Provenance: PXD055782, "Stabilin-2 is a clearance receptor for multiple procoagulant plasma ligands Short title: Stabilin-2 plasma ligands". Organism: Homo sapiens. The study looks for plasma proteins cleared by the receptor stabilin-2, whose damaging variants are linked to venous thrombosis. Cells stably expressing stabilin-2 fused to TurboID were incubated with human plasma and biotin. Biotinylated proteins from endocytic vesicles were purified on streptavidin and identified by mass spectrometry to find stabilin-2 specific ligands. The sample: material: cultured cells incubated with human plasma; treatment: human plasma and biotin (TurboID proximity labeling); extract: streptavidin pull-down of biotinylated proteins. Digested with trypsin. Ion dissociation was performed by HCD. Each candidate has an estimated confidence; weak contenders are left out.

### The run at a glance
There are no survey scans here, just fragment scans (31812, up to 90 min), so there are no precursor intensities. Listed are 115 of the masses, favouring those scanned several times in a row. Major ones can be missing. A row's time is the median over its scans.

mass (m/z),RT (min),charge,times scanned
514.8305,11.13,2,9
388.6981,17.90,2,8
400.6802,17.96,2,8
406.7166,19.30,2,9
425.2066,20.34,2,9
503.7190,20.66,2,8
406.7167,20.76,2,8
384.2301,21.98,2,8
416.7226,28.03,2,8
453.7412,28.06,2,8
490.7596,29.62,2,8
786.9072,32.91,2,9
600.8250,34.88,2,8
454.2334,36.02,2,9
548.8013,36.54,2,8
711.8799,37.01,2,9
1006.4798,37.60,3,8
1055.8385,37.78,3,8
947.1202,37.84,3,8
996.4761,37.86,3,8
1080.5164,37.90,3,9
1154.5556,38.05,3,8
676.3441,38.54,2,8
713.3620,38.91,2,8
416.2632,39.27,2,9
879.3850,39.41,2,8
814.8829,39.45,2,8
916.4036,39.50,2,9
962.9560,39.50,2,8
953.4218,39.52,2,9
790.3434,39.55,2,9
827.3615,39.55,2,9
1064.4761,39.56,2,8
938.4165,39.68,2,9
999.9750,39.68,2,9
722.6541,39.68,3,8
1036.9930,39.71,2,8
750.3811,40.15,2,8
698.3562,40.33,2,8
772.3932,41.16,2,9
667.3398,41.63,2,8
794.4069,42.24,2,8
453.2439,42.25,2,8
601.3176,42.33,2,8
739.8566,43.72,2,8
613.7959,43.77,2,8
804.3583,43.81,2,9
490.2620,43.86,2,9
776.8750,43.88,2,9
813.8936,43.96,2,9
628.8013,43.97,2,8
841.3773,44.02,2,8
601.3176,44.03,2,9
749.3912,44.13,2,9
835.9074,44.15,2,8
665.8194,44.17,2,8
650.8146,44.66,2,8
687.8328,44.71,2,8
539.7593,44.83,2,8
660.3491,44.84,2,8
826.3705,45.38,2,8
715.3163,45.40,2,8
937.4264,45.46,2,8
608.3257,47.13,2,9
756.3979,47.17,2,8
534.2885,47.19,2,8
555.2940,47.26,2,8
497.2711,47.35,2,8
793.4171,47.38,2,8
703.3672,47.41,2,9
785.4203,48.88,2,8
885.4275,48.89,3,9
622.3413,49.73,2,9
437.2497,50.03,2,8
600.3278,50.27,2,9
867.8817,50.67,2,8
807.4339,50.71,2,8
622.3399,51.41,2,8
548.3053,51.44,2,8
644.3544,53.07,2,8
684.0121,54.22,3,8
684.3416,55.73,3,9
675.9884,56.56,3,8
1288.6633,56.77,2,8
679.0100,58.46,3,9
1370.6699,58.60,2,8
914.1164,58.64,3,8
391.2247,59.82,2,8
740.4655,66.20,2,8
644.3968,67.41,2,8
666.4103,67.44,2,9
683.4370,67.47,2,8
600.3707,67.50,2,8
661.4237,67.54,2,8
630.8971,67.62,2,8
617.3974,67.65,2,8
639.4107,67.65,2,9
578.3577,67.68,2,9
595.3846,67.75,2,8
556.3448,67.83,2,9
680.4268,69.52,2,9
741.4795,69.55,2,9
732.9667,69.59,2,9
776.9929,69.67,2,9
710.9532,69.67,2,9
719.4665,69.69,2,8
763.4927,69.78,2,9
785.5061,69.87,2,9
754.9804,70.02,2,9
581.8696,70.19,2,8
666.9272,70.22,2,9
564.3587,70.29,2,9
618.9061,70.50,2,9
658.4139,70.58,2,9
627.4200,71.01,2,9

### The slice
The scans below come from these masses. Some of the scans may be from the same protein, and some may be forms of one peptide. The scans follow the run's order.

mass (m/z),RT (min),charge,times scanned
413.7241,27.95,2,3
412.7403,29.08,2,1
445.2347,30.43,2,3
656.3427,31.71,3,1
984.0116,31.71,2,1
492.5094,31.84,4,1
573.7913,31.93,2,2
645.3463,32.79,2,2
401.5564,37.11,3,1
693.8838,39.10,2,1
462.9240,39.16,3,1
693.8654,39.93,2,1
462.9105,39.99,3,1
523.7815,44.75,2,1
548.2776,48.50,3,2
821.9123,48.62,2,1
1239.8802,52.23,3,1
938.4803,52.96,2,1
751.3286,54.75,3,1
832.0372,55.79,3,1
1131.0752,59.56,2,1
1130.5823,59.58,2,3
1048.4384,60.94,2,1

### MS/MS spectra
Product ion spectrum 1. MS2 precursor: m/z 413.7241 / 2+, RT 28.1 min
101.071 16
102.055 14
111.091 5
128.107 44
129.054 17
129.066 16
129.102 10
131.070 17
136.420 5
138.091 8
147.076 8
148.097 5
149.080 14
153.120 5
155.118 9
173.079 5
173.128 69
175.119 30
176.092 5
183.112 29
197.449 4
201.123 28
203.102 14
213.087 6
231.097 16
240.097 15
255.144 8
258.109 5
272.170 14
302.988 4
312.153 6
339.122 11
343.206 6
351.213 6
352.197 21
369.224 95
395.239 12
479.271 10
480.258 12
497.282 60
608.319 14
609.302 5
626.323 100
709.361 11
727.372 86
Peptide: VTEQPPR
Chance of being right: 0.99
Alternative assignments: none close
Fragment assignments: 626.32 [y5+], 369.22 [y3+], 727.37 [y6+], 173.13 [a2+], 497.28 [y4+], 175.12 [y1+], 183.11 [b2-H2O+], 201.12 [b2+], 352.20 [y3-NH3+], 231.10 [TE internal], 101.07 [Imm-Q], 240.10 [EQ-H2O internal], 203.10 [TE-CO internal], 272.17 [y2+], 608.32 [y5-H2O+], 102.06 [Imm-E], 480.26 [y4-NH3+], 709.36 [y6-H2O+], 479.27 [y4-H2O+], 255.14 [y2-NH3+], 213.09 [TE-H2O internal], 312.15 [b3-H2O+], 351.21 [y3-H2O+], 258.11 [EQ internal], 609.30 [y5-NH3+]

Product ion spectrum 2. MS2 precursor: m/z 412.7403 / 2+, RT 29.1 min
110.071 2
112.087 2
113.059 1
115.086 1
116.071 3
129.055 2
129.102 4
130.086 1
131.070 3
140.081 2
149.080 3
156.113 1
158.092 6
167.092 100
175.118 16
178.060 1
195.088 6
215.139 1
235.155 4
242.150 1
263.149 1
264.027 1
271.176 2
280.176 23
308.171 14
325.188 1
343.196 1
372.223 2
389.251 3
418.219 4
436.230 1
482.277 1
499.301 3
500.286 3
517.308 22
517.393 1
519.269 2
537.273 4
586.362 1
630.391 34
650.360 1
Peptide: no peptide assigned

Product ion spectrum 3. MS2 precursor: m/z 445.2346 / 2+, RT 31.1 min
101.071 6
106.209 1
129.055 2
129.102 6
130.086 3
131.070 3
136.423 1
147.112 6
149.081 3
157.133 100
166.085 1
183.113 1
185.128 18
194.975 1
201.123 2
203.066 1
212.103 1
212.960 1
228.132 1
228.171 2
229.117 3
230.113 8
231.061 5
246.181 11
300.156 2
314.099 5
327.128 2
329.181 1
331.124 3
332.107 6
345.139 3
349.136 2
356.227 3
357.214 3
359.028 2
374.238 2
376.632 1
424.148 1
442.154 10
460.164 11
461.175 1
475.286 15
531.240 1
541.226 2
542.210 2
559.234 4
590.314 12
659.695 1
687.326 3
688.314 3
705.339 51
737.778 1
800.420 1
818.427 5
Peptide: ALDDTQVK
Chance of being right: 0.99
Alternative assignments: none close
Fragment assignments: 157.13 [a2+], 705.34 [y6+], 185.13 [b2+], 475.29 [y4+], 590.31 [y5+], 460.16 [DDTQ internal], 246.18 [y2+], 230.11 [TQ internal], 147.11 [y1+], 129.10 [y1-H2O+], 332.11 [DDT internal], 101.07 [Imm-Q], 314.10 [DDT-H2O internal], 231.06 [DD internal], 818.43 [y7+], 130.09 [y1-NH3+], 687.33 [y6-H2O+], 345.14 [DTQ internal], 688.31 [y6-NH3+], 229.12 [LD internal], 357.21 [y3-NH3+], 356.23 [y3-H2O+], 374.24 [y3+], 201.12 [LD-CO internal], 327.13 [DTQ-H2O internal], 300.16 [b3+], 228.17 [y2-H2O+], 329.18 [TQV internal], 203.07 [DD-CO internal], 228.13 [QV internal], 800.42 [y7-H2O+], 212.10 [TQ-H2O internal]

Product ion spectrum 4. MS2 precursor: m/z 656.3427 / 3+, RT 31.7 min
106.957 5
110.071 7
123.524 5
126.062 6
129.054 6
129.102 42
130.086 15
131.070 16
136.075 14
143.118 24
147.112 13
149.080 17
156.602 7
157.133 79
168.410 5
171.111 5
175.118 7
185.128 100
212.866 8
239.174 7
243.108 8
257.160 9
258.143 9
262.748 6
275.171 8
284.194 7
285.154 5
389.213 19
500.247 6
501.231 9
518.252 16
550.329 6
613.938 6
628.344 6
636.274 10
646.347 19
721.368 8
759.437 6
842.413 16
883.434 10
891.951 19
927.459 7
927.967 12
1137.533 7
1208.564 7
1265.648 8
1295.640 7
Peptide: IAVNQHMREEIKENQK
Chance of being right: 0.99
Alternative assignments: none close
Fragment assignments: 185.13 [b2+], 157.13 [a2+], 129.10 [y1-H2O+], 143.12 [AV-CO internal], 891.95 [y14++], 389.21 [y3+], 646.35 [y5+], 842.41 [y13++], 518.25 [y4+], 130.09 [y1-NH3+], 147.11 [y1+], 927.97 [y15++ isotope], 883.43 [y14-NH3++], 501.23 [y4-NH3+], 258.14 [y2-NH3+], 257.16 [y2-H2O+], 243.11 [NQ internal], 275.17 [y2+], 721.37 [y11++], 110.07 [Imm-H], 284.19 [b3+], 927.46 [y15++], 1208.56 [b10+], 628.34 [y5-H2O+], 500.25 [y4-H2O+], 759.44 [y6+], 285.15 [AVN internal], 171.11 [AV internal]

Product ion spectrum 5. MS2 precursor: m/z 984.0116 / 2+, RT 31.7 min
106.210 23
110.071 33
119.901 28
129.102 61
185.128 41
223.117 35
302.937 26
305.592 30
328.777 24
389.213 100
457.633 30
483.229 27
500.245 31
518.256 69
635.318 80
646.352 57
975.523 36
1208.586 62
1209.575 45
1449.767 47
The same neutral mass as scan 4, at another charge and at about the same time. Shared peaks include scan 4's b2+, b10+, y3+, y4+ and y5+.
Peptide: IAVNQHMREEIKENQK
Chance of being right: 0.90
Alternative assignments: none close
Fragment assignments: 389.21 [y3+], 518.26 [y4+], 1208.59 [b10+], 129.10 [y1-H2O+], 646.35 [y5+], 1449.77 [b12+], 185.13 [b2+], 110.07 [Imm-H], 500.25 [y4-H2O+]

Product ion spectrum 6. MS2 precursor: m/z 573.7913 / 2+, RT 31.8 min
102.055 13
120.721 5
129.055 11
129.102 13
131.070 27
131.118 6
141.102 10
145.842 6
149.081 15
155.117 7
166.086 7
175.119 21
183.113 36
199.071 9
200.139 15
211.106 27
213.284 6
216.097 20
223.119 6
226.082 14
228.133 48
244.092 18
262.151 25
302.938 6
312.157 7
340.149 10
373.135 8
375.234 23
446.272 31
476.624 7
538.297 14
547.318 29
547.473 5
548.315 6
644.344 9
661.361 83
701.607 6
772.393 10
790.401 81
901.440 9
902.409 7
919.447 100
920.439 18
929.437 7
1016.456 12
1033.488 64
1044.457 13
Peptide: INEENTAISR
Chance of being right: 0.99
Alternative assignments: none close
Fragment assignments: 919.45 [y8+], 661.36 [y6+], 790.40 [y7+], 1033.49 [y9+], 228.13 [b2+], 446.27 [y4+], 547.32 [y5+], 211.11 [b2-NH3+], 262.15 [y2+], 375.23 [y3+], 175.12 [y1+], 216.10 [NT internal], 244.09 [NE internal], 200.14 [a2+], 226.08 [NE-H2O internal], 102.06 [Imm-E], 1016.46 [y9-NH3+], 340.15 [b3-NH3+], 772.39 [y7-H2O+], 901.44 [y8-H2O+], 373.14 [NEE internal]

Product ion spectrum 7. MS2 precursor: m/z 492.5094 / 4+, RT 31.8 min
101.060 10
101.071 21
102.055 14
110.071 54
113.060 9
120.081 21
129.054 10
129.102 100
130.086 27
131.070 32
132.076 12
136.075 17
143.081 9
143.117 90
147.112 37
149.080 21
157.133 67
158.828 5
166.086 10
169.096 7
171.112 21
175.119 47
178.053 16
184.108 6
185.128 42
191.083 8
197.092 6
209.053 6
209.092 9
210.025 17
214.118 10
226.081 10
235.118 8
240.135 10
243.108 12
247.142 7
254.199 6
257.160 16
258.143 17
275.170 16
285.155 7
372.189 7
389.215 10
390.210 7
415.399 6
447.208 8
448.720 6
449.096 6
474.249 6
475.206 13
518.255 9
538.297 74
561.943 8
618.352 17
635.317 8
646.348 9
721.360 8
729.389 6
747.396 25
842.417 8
The same neutral mass as scan 5, in a different charge state and at about the same time. Shared peaks include scan 5's b2+, y3+, y4+ and y5+.
Peptide: IAVNQHMREEIKENQK
Chance of being right: 0.99
Alternative assignments: none close
Fragment assignments: 129.10 [y1-H2O+], 157.13 [a2+], 110.07 [Imm-H], 185.13 [b2+], 147.11 [y1+], 130.09 [y1-NH3+], 101.07 [Imm-Q], 258.14 [y2-NH3+], 257.16 [y2-H2O+], 275.17 [y2+], 102.06 [Imm-E], 389.22 [y3+], 646.35 [y5+], 518.26 [y4+], 842.42 [y13++], 561.94 [y13+++], 721.36 [y11++], 285.16 [AVN internal], 372.19 [y3-NH3+]

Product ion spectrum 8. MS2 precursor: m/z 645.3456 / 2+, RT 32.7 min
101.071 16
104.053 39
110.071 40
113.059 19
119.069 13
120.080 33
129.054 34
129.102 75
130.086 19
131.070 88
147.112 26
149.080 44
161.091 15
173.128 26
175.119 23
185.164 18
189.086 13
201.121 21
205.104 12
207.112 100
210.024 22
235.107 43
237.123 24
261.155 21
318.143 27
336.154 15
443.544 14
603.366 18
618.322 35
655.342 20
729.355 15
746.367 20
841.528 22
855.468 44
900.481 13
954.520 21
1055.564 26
Peptide: SFTVSLHKENK
Chance of being right: 0.99
Alternative assignments: none close
Fragment assignments: 207.11 [a2+], 129.10 [y1-H2O+], 855.47 [y7+], 235.11 [b2+], 110.07 [Imm-H], 120.08 [Imm-F], 318.14 [b3-H2O+], 147.11 [y1+], 1055.56 [y9+], 173.13 [TV-CO internal], 954.52 [y8+], 261.16 [y2+], 201.12 [TV internal], 655.34 [y5+], 130.09 [y1-NH3+], 336.15 [b3+], 900.48 [b8+]

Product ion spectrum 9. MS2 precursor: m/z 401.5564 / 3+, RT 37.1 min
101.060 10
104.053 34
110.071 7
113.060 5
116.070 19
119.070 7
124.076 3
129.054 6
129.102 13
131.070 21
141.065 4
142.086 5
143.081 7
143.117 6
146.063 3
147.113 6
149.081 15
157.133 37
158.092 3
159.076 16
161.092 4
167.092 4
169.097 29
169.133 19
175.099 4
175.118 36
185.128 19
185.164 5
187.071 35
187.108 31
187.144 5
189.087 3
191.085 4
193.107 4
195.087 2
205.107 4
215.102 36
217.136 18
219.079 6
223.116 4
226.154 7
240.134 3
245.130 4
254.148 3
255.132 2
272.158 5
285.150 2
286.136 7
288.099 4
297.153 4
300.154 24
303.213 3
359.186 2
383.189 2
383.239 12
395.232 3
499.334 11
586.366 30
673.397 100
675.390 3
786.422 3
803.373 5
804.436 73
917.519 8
Peptide: VDALMSSVPKR
Chance of being right: 0.99
Alternative assignments: none close
Fragment assignments: 673.40 [y6+], 804.44 [y7+], 157.13 [AL-CO internal], 215.10 [b2+], 175.12 [y1+], 187.07 [DA internal], 104.05 [Imm-M], 187.11 [a2+], 586.37 [y5+], 300.15 [DAL internal], 185.13 [AL internal], 217.14 [LM-CO internal], 159.08 [DA-CO internal], 383.24 [y3-NH3+], 499.33 [y4+], 917.52 [y8+], 286.14 [b3+], 226.15 [PK internal], 219.08 [MS internal], 245.13 [LM internal], 191.09 [MS-CO internal], 786.42 [y7-H2O+], 158.09 [y1-NH3+], 303.21 [y2+]

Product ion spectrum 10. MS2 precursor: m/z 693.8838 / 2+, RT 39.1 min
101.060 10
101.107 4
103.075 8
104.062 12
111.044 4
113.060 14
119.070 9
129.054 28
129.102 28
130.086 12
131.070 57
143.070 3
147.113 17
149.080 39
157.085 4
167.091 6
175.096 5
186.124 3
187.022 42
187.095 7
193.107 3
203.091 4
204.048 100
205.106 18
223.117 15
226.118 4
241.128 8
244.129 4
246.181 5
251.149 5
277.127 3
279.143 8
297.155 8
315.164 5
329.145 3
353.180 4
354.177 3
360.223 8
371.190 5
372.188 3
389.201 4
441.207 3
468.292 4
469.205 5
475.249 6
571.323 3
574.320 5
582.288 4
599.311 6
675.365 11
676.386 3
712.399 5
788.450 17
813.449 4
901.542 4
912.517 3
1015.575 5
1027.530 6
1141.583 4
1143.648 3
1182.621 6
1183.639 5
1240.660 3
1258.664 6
Peptide: KDQNILTVDNVK
Chance of being right: 0.99
Alternative assignments: none close
Fragment assignments: 129.10 [y1-H2O+], 788.45 [y7+], 147.11 [y1+], 130.09 [y1-NH3+], 675.37 [y6+], 360.22 [y3+], 475.25 [y4+], 1258.66 [y11+], 1027.53 [b9+], 599.31 [b5+], 712.40 [b6+], 574.32 [y5+], 246.18 [y2+], 1015.58 [y9+], 469.21 [b4-NH3+], 582.29 [b5-NH3+], 1141.58 [b10+], 901.54 [y8+], 244.13 [b2+], 226.12 [b2-H2O+], 101.11 [a1+], 813.45 [b7+], 372.19 [b3+], 912.52 [b8+], 329.15 [VDN internal], 1143.65 [y10+], 354.18 [b3-H2O+], 1240.66 [b11+]

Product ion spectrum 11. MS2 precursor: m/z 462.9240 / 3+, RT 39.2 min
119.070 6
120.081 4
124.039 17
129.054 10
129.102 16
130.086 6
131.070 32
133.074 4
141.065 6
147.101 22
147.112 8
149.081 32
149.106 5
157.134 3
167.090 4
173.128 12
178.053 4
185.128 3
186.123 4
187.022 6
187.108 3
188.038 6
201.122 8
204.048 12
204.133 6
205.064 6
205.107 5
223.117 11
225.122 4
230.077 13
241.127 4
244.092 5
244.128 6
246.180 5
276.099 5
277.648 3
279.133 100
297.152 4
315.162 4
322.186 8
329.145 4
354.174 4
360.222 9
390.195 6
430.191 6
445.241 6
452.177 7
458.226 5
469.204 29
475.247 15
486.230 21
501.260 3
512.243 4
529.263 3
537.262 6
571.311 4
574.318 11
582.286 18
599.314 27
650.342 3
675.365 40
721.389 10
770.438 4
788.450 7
Same neutral mass as scan 10, in a different charge state and at about the same time. Recurring here: that scan's b5+, y1+, y2+, y3+, y4+, y5+, y6+ and y7+.
Peptide: KDQNILTVDNVK
Chance of being right: 0.99
Alternative assignments: none close
Fragment assignments: 675.37 [y6+], 469.20 [b4-NH3+], 599.31 [b5+], 486.23 [b4+], 582.29 [b5-NH3+], 129.10 [y1-H2O+], 475.25 [y4+], 574.32 [y5+], 360.22 [y3+], 147.11 [y1+], 788.45 [y7+], 130.09 [y1-NH3+], 244.13 [b2+], 430.19 [TVDN internal], 246.18 [y2+], 458.23 [y4-NH3+], 329.15 [VDN internal], 770.44 [y7-H2O+], 354.17 [b3-H2O+]

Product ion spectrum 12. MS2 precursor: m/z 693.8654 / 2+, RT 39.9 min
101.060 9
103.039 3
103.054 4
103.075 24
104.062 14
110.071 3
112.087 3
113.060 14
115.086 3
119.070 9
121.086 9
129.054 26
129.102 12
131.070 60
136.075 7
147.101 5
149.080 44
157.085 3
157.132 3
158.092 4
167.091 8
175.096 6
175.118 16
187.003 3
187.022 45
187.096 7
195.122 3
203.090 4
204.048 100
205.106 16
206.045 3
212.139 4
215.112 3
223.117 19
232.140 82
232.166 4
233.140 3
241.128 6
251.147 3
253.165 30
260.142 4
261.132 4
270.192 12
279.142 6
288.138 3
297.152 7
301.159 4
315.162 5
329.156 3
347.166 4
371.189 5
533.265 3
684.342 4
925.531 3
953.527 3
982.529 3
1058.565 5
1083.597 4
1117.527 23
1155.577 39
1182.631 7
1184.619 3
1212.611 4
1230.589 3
Peptide: LRPGEMGIVSN(+0.98)GR
Chance of being right: 0.99
Alternative assignments: none close
Fragment assignments: 232.14 [y2+], 1155.58 [b11+], 253.17 [b2-NH3+], 1117.53 [y11+], 175.12 [y1+], 270.19 [b2+], 371.19 [b7++], 315.16 [y6-NH3++], 1212.61 [b12+], 347.17 [y3+], 158.09 [y1-NH3+], 684.34 [b6+], 215.11 [y2-NH3+], 953.53 [b9+], 329.16 [y3-H2O+], 533.27 [y5+], 925.53 [a9+], 112.09 [Imm-R-NH3]

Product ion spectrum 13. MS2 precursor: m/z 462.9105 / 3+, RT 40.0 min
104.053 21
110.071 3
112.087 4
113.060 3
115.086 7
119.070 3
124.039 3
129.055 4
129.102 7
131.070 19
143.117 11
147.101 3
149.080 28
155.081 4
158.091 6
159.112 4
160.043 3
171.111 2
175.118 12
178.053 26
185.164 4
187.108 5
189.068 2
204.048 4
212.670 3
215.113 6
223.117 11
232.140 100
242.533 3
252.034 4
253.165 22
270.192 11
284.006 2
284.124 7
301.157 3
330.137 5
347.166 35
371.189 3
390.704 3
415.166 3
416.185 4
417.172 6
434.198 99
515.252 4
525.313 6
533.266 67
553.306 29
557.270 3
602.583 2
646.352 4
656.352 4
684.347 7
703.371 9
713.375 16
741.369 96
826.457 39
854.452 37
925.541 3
The same neutral mass as scan 12, in a different charge state and at about the same time. The peaks in common include scan 12's b2+, b6+, b7++, y1+, y2+, y3+ and y5+.
Peptide: LRPGEMGIVSN(+0.98)GR
Chance of being right: 0.99
Alternative assignments: none close
Fragment assignments: 232.14 [y2+], 434.20 [y4+], 741.37 [b7+], 533.27 [y5+], 826.46 [a8+], 854.45 [b8+], 347.17 [y3+], 553.31 [b5+], 253.17 [b2-NH3+], 104.05 [Imm-M], 713.38 [a7+], 175.12 [y1+], 270.19 [b2+], 143.12 [GI-CO internal], 703.37 [y7+], 684.35 [b6+], 284.12 [PGE internal], 158.09 [y1-NH3+], 215.11 [y2-NH3+], 417.17 [y4-NH3+], 525.31 [a5+], 187.11 [VS internal], 330.14 [y3-NH3+], 155.08 [PG internal], 159.11 [VS-CO internal], 515.25 [y5-H2O+], 112.09 [Imm-R-NH3], 646.35 [y6+], 416.19 [y4-H2O+], 656.35 [a6+], 415.17 [PGEM internal], 371.19 [b7++], 171.11 [GI internal], 189.07 [MG internal]

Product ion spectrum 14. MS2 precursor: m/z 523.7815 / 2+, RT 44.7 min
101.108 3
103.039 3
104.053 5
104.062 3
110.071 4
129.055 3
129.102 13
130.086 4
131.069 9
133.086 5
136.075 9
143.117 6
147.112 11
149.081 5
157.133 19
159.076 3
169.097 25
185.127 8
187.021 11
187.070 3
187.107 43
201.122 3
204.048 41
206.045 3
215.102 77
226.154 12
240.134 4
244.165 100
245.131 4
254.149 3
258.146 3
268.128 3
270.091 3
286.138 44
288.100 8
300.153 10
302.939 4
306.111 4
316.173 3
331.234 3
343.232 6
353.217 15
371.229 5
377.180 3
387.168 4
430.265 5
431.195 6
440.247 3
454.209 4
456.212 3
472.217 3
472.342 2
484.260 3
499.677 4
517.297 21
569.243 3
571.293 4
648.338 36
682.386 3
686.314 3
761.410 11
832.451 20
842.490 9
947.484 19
Compared with scan 9, this peptide measures about 156.10 Da lighter. Shared peaks include scan 9's b2+ and b3+. Moved by the same mass: scan 9's y2+ to 147.11 (y1+ here), y4+ to 343.23 (y3+ here), y5+ to 430.27 (y4+ here), y6+ to 517.30 (y5+ here), y7+ to 648.34 (y6+ here).
Peptide: VDALMSSVPK
Chance of being right: 0.99
Alternative assignments: none close
Fragment assignments: 244.17 [y2+], 215.10 [b2+], 286.14 [b3+], 187.11 [a2+], 648.34 [y6+], 517.30 [y5+], 832.45 [y8+], 157.13 [AL-CO internal], 947.48 [y9+], 129.10 [y1-H2O+], 226.15 [y2-H2O+], 147.11 [y1+], 300.15 [DAL internal], 288.10 [MSS-H2O internal], 185.13 [AL internal], 343.23 [y3+], 431.20 [DALM internal], 104.05 [Imm-M], 430.27 [y4+], 130.09 [y1-NH3+], 245.13 [LM internal], 306.11 [MSS internal], 187.07 [DA internal], 268.13 [b3-H2O+], 159.08 [DA-CO internal], 258.15 [a3+], 101.11 [Imm-K], 686.31 [b7-H2O+]

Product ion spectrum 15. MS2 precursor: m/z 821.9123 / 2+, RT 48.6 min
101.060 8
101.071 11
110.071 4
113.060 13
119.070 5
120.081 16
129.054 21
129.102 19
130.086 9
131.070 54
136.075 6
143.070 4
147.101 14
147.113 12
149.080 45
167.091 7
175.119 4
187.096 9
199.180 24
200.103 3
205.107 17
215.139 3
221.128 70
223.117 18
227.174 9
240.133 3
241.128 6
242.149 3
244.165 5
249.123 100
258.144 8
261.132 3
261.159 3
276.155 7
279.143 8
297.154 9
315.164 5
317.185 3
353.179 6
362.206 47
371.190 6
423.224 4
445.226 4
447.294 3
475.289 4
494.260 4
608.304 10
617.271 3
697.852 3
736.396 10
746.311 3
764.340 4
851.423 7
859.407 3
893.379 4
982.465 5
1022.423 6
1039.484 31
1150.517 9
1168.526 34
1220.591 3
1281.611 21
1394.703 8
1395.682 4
Peptide: TFLIEGMDKNAFEK
Chance of being right: 0.99
Alternative assignments: none close
Fragment assignments: 249.12 [b2+], 221.13 [a2+], 362.21 [b3+], 1168.53 [y10+], 1039.48 [y9+], 199.18 [LI-CO internal], 1281.61 [y11+], 129.10 [y1-H2O+], 120.08 [Imm-F], 147.11 [y1+], 736.40 [y6+], 608.30 [y5+], 1150.52 [y10-H2O+], 227.17 [LI internal], 130.09 [y1-NH3+], 258.14 [y2-H2O+], 1394.70 [y12+], 276.16 [y2+], 851.42 [y7+], 982.47 [y8+], 423.22 [y3+], 494.26 [y4+], 475.29 [b4+], 447.29 [a4+], 261.16 [FL internal], 1220.59 [b11+], 697.85 [y12++]

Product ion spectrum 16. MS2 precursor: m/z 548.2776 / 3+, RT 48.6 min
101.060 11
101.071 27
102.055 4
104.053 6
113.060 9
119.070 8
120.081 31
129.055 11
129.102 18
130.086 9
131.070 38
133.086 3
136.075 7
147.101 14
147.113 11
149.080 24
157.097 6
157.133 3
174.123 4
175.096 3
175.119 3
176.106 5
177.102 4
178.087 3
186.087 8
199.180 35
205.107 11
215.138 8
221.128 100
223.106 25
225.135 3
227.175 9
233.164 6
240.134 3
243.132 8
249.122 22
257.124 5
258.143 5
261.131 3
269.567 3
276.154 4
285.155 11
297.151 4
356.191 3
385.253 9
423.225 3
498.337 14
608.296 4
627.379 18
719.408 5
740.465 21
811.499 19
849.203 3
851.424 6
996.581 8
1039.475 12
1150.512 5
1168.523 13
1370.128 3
The same neutral mass as scan 15, at another charge and at about the same time. Shared peaks include that scan's b2+, y1+, y2+, y3+, y5+, y7+, y9+ and y10+.
Peptide: TFLIEGMDKNAFEK
Chance of being right: 0.99
Alternative assignments: none close
Fragment assignments: 221.13 [a2+], 120.08 [Imm-F], 249.12 [b2+], 129.10 [y1-H2O+], 1168.52 [y10+], 1039.48 [y9+], 147.11 [y1+], 130.09 [y1-NH3+], 104.05 [Imm-M], 851.42 [y7+], 258.14 [y2-H2O+], 1150.51 [y10-H2O+], 102.06 [Imm-E], 608.30 [y5+], 276.15 [y2+], 423.23 [y3+]

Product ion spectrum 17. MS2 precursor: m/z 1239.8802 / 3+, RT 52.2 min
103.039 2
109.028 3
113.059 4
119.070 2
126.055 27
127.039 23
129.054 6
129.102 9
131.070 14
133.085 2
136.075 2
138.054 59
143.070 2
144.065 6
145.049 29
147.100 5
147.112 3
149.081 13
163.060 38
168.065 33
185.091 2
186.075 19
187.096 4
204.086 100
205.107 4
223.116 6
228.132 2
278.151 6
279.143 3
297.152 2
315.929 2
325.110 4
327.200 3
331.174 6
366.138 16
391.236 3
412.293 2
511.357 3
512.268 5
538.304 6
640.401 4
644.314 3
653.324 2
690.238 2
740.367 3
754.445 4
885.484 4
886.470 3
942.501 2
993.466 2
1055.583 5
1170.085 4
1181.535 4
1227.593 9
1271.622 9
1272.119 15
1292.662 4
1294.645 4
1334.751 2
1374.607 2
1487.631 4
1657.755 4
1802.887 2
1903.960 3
Peptide: IKGIVENMGINANN(+1378.48)MSDFIMK
Chance of being right: 0.90
Alternative assignments: none close
Fragment assignments: 204.09 [HexNAc], 138.05 [HexNAc fragment], 168.07 [HexNAc-2H2O], 186.08 [HexNAc-H2O], 366.14 [HexHexNAc], 1272.12 [Y1++ isotope], 129.10 [y1-H2O+], 1271.62 [Y1++], 144.07 [HexNAc fragment], 538.30 [y4+], 278.15 [y2+], 1055.58 [b10+], 885.48 [b8+], 754.45 [b7+], 1170.09 [Y0++], 640.40 [b6+], 740.37 [y6+], 391.24 [y3+], 147.11 [y1+], 511.36 [b5+], 412.29 [b4+], 228.13 [IN internal], 942.50 [b9+], 653.32 [y5+]

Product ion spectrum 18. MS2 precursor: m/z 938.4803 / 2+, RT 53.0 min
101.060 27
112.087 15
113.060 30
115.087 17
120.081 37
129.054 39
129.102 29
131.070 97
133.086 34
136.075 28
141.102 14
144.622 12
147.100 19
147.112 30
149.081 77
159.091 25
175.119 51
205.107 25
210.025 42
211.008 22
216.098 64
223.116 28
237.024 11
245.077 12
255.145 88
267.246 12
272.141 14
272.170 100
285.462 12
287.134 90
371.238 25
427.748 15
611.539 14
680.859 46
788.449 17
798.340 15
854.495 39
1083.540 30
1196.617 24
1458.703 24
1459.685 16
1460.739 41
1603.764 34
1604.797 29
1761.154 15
Peptide: TNAIDFLMDRNNVVPR isolated at M+1
Chance of being right: 0.90
Alternative assignments: none close
Fragment assignments: 272.17 [y2+], 287.13 [b3+], 255.15 [y2-NH3+], 216.10 [b2+], 175.12 [y1+], 680.86 [y11++], 854.50 [y7+], 120.08 [Imm-F], 1603.76 [b14+], 1083.54 [y9-NH3+], 371.24 [y3+], 1196.62 [y10-NH3+], 1458.70 [y12-NH3+], 112.09 [Imm-R-NH3]

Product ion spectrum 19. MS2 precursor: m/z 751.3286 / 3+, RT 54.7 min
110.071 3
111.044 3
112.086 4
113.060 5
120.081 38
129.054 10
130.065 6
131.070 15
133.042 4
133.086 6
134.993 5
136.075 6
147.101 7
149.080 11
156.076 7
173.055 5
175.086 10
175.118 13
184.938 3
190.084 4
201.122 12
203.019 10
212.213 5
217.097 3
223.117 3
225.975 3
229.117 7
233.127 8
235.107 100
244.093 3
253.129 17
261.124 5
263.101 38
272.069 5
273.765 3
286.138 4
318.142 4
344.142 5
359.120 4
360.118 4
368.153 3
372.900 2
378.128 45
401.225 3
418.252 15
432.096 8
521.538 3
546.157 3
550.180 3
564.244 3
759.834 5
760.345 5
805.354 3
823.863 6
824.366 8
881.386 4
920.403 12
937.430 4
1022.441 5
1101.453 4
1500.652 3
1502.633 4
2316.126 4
Peptide: DFDLDGAPYGYTPFC(+57.02)DSRR
Chance of being right: 0.90
Alternative assignments: none close
Fragment assignments: 235.11 [a2+], 378.13 [b3+], 120.08 [Imm-F], 263.10 [b2+], 418.25 [y3+], 175.12 [y1+], 920.40 [y7-NH3+], 201.12 [DL-CO internal], 233.13 [PY-CO internal], 824.37 [y14++ isotope], 229.12 [DL internal], 823.86 [y14++], 136.08 [Imm-Y], 344.14 [DLD internal], 261.12 [PY internal], 759.83 [y12++], 173.06 [DG internal], 937.43 [y7+], 133.04 [Imm-C(cam)], 360.12 [b3-H2O+], 112.09 [Imm-R-NH3], 286.14 [LDG internal], 881.39 [y15++], 318.14 [PYG internal], 244.09 [DGA internal], 1500.65 [y12-H2O+], 401.23 [y3-NH3+]

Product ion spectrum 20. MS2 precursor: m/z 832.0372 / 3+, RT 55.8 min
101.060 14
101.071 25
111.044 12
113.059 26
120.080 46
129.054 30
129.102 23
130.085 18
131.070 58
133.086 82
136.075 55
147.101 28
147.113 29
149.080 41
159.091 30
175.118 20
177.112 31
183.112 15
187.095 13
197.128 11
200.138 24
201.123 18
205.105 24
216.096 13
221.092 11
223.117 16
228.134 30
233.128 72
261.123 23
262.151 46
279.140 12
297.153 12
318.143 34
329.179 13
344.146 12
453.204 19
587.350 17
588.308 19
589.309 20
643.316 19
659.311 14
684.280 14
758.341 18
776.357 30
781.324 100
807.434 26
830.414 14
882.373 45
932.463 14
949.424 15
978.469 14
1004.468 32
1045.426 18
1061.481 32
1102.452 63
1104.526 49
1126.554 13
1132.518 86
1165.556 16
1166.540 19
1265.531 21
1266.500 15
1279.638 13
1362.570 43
Peptide: ELRDFDLDGAPYGYTPFC(+57.02)DSR
Chance of being right: 0.99
Alternative assignments: none close
Fragment assignments: 781.32 [y6+], 1132.52 [b10+], 1102.45 [y9+], 136.08 [Imm-Y], 1104.53 [a10+], 120.08 [Imm-F], 262.15 [y2+], 882.37 [y7+], 1362.57 [y11+], 318.14 [PYG internal], 1004.47 [b8+], 1061.48 [b9+], 776.36 [b6+], 1265.53 [y10+], 175.12 [y1+], 643.32 [b5-H2O+], 1045.43 [y8+], 758.34 [b6-H2O+], 684.28 [y5+], 344.15 [DLD internal]

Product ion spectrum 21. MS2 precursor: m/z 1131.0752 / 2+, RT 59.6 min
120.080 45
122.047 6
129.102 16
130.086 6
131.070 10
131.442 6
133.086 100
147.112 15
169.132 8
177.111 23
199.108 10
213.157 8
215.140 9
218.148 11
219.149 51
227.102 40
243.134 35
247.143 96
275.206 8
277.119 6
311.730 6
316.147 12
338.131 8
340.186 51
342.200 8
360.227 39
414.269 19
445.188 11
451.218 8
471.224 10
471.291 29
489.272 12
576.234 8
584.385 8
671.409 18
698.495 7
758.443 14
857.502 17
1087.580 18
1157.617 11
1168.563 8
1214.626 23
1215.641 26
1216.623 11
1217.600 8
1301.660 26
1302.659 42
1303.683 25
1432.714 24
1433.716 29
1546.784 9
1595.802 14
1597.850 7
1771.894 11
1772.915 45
Peptide: FVLEPELMSGANDVSSLGPVAK isolated at M+1
Chance of being right: 0.55
Alternative assignments: FVLEPELMSGAN(+0.98)DVSSLGPVAK (prob. 0.30)
Either deamidation, or the instrument picked a heavier isotope.
Fragment assignments (top candidate): 247.14 [b2+], 340.19 [LEP internal], 219.15 [a2+], 120.08 [Imm-F], 1302.66 [y14+ isotope], 227.10 [EP internal], 360.23 [b3+], 243.13 [LE internal], 1433.72 [y15+ isotope], 471.29 [y5+], 1301.66 [y14+], 1432.71 [y15+], 1214.63 [y13+], 414.27 [y4+], 671.41 [y7+], 857.50 [y9+], 129.10 [y1-H2O+], 147.11 [y1+], 758.44 [y8+], 489.27 [b4+], 218.15 [y2+], 1157.62 [y12+], 1771.89 [y18+], 471.22 [PELM internal], 199.11 [EP-CO internal], 215.14 [LE-CO internal], 584.39 [y6+], 213.16 [VL internal], 342.20 [VLE internal], 130.09 [y1-NH3+]

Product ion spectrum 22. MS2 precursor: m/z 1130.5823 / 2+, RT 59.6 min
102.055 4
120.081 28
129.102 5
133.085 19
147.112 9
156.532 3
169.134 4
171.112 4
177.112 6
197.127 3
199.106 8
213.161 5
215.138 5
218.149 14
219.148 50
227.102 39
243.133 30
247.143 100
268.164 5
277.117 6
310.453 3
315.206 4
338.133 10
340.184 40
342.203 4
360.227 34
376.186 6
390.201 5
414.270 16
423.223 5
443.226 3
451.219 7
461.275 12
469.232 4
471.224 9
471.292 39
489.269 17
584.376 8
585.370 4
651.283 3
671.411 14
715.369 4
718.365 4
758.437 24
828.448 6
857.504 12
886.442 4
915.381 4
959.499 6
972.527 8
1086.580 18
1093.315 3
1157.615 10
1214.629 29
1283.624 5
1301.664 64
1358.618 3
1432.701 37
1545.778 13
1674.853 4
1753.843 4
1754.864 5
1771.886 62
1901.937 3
Peptide: FVLEPELMSGANDVSSLGPVAK
Chance of being right: 0.99
Alternative assignments: none close
Fragment assignments: 247.14 [b2+], 1301.66 [y14+], 1771.89 [y18+], 219.15 [a2+], 340.18 [LEP internal], 227.10 [EP internal], 471.29 [y5+], 1432.70 [y15+], 360.23 [b3+], 243.13 [LE internal], 1214.63 [y13+], 120.08 [Imm-F], 758.44 [y8+], 1086.58 [y11+], 489.27 [b4+], 414.27 [y4+], 218.15 [y2+], 671.41 [y7+], 1545.78 [y16+], 461.28 [a4+], 857.50 [y9+], 1157.62 [y12+], 147.11 [y1+], 471.22 [PELM internal], 199.11 [EP-CO internal], 972.53 [y10+], 584.38 [y6+], 828.45 [b7+], 959.50 [b8+], 1754.86 [y18-NH3+], 215.14 [LE-CO internal], 213.16 [VL internal], 129.10 [y1-H2O+], 268.16 [LGP internal], 342.20 [VLE internal], 715.37 [b6+], 169.13 [PV-CO internal], 1674.85 [y17+], 886.44 [y18++], 102.06 [Imm-E], 171.11 [LG internal], 197.13 [PV internal]

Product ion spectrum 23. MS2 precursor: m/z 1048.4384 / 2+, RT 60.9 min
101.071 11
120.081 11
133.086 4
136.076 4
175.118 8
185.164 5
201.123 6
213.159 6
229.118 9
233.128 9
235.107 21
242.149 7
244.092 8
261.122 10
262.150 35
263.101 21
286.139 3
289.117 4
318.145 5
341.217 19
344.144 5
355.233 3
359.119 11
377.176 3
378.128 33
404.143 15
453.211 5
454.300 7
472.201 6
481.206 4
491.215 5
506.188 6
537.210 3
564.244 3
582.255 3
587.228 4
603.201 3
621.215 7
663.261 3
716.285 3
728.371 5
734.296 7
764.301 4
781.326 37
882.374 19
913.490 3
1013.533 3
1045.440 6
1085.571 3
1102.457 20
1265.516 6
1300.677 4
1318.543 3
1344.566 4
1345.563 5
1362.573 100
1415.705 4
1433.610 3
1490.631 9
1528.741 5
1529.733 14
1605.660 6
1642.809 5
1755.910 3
Relative to scan 19, this peptide measures about 156.10 Da lighter. Shared peaks include scan 19's b2+, b3+ and y1+. Moved by the same mass: scan 19's y3+ to 262.15 (y2+ here), y7+ to 781.33 (y6+ here).
Peptide: DFDLDGAPYGYTPFC(+57.02)DSR
Chance of being right: 0.99
Alternative assignments: none close
Fragment assignments: 1362.57 [y11+], 781.33 [y6+], 262.15 [y2+], 378.13 [b3+], 235.11 [a2+], 263.10 [b2+], 1102.46 [y9+], 882.37 [y7+], 120.08 [Imm-F], 261.12 [PY internal], 233.13 [PY-CO internal], 1490.63 [y13+], 229.12 [DL internal], 244.09 [DGA internal], 175.12 [y1+], 734.30 [b7+], 1045.44 [y8+], 1265.52 [y10+], 201.12 [DL-CO internal], 1605.66 [y14+], 344.14 [DLD internal], 491.22 [b4+], 318.15 [PYG internal], 1345.56 [y11-H2O+ isotope], 136.08 [Imm-Y], 764.30 [y6-NH3+], 481.21 [PYGY internal], 1344.57 [y11-H2O+], 663.26 [b6+], 537.21 [y4+], 1433.61 [y12+], 377.18 [y3+], 582.26 [PYGYT internal], 716.29 [b7-H2O+], 286.14 [LDG internal]

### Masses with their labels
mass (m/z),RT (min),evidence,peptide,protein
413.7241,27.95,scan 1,VTEQPPR,UGGT2
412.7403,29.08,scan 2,no label,-
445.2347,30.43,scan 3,ALDDTQVK,UGGT2
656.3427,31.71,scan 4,IAVNQHMREEIKENQK,UGGT2
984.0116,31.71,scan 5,IAVNQHMREEIKENQK,UGGT2
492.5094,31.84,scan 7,IAVNQHMREEIKENQK,UGGT2
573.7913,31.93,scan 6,INEENTAISR,UGGT2
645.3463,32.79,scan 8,SFTVSLHKENK,UGGT2
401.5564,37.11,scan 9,VDALMSSVPKR,UGGT2
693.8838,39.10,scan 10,KDQNILTVDNVK,UGGT2
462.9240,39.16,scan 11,KDQNILTVDNVK,UGGT2
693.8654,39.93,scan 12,LRPGEMGIVSN(+0.98)GR,UGGT2
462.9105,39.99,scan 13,LRPGEMGIVSN(+0.98)GR,UGGT2
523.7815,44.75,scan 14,VDALMSSVPK,UGGT2
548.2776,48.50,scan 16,TFLIEGMDKNAFEK,UGGT2
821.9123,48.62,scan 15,TFLIEGMDKNAFEK,UGGT2
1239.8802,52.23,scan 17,IKGIVENMGINANN(+1378.48)MSDFIMK,UGGT2
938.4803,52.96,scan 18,TNAIDFLMDRNNVVPR isolated at M+1,UGGT2
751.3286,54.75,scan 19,DFDLDGAPYGYTPFC(+57.02)DSRR,UGGT2
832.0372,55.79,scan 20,ELRDFDLDGAPYGYTPFC(+57.02)DSR,UGGT2
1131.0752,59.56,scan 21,FVLEPELMSGANDVSSLGPVAK isolated at M+1 (uncertain),UGGT2
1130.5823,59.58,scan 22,FVLEPELMSGANDVSSLGPVAK,UGGT2
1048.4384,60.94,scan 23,DFDLDGAPYGYTPFC(+57.02)DSR,UGGT2

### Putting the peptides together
- Scans 1, 3, 4, 5, 6, 7, 8, 9, 10, 11, 12, 13, 14, 15, 16, 17, 18, 19, 20, 21, 22 and 23: 16 peptides of UDP-glucose:glycoprotein glucosyltransferase 2 (UGGT2, Q9NYU1). These scans cover residues 245-252, 349-364, 566-577, 666-681, 783-792, 830-843, 866-878, 907-938, 1017-1038, 1100-1106, 1215-1225 and 1344-1365 of its 1516 residues.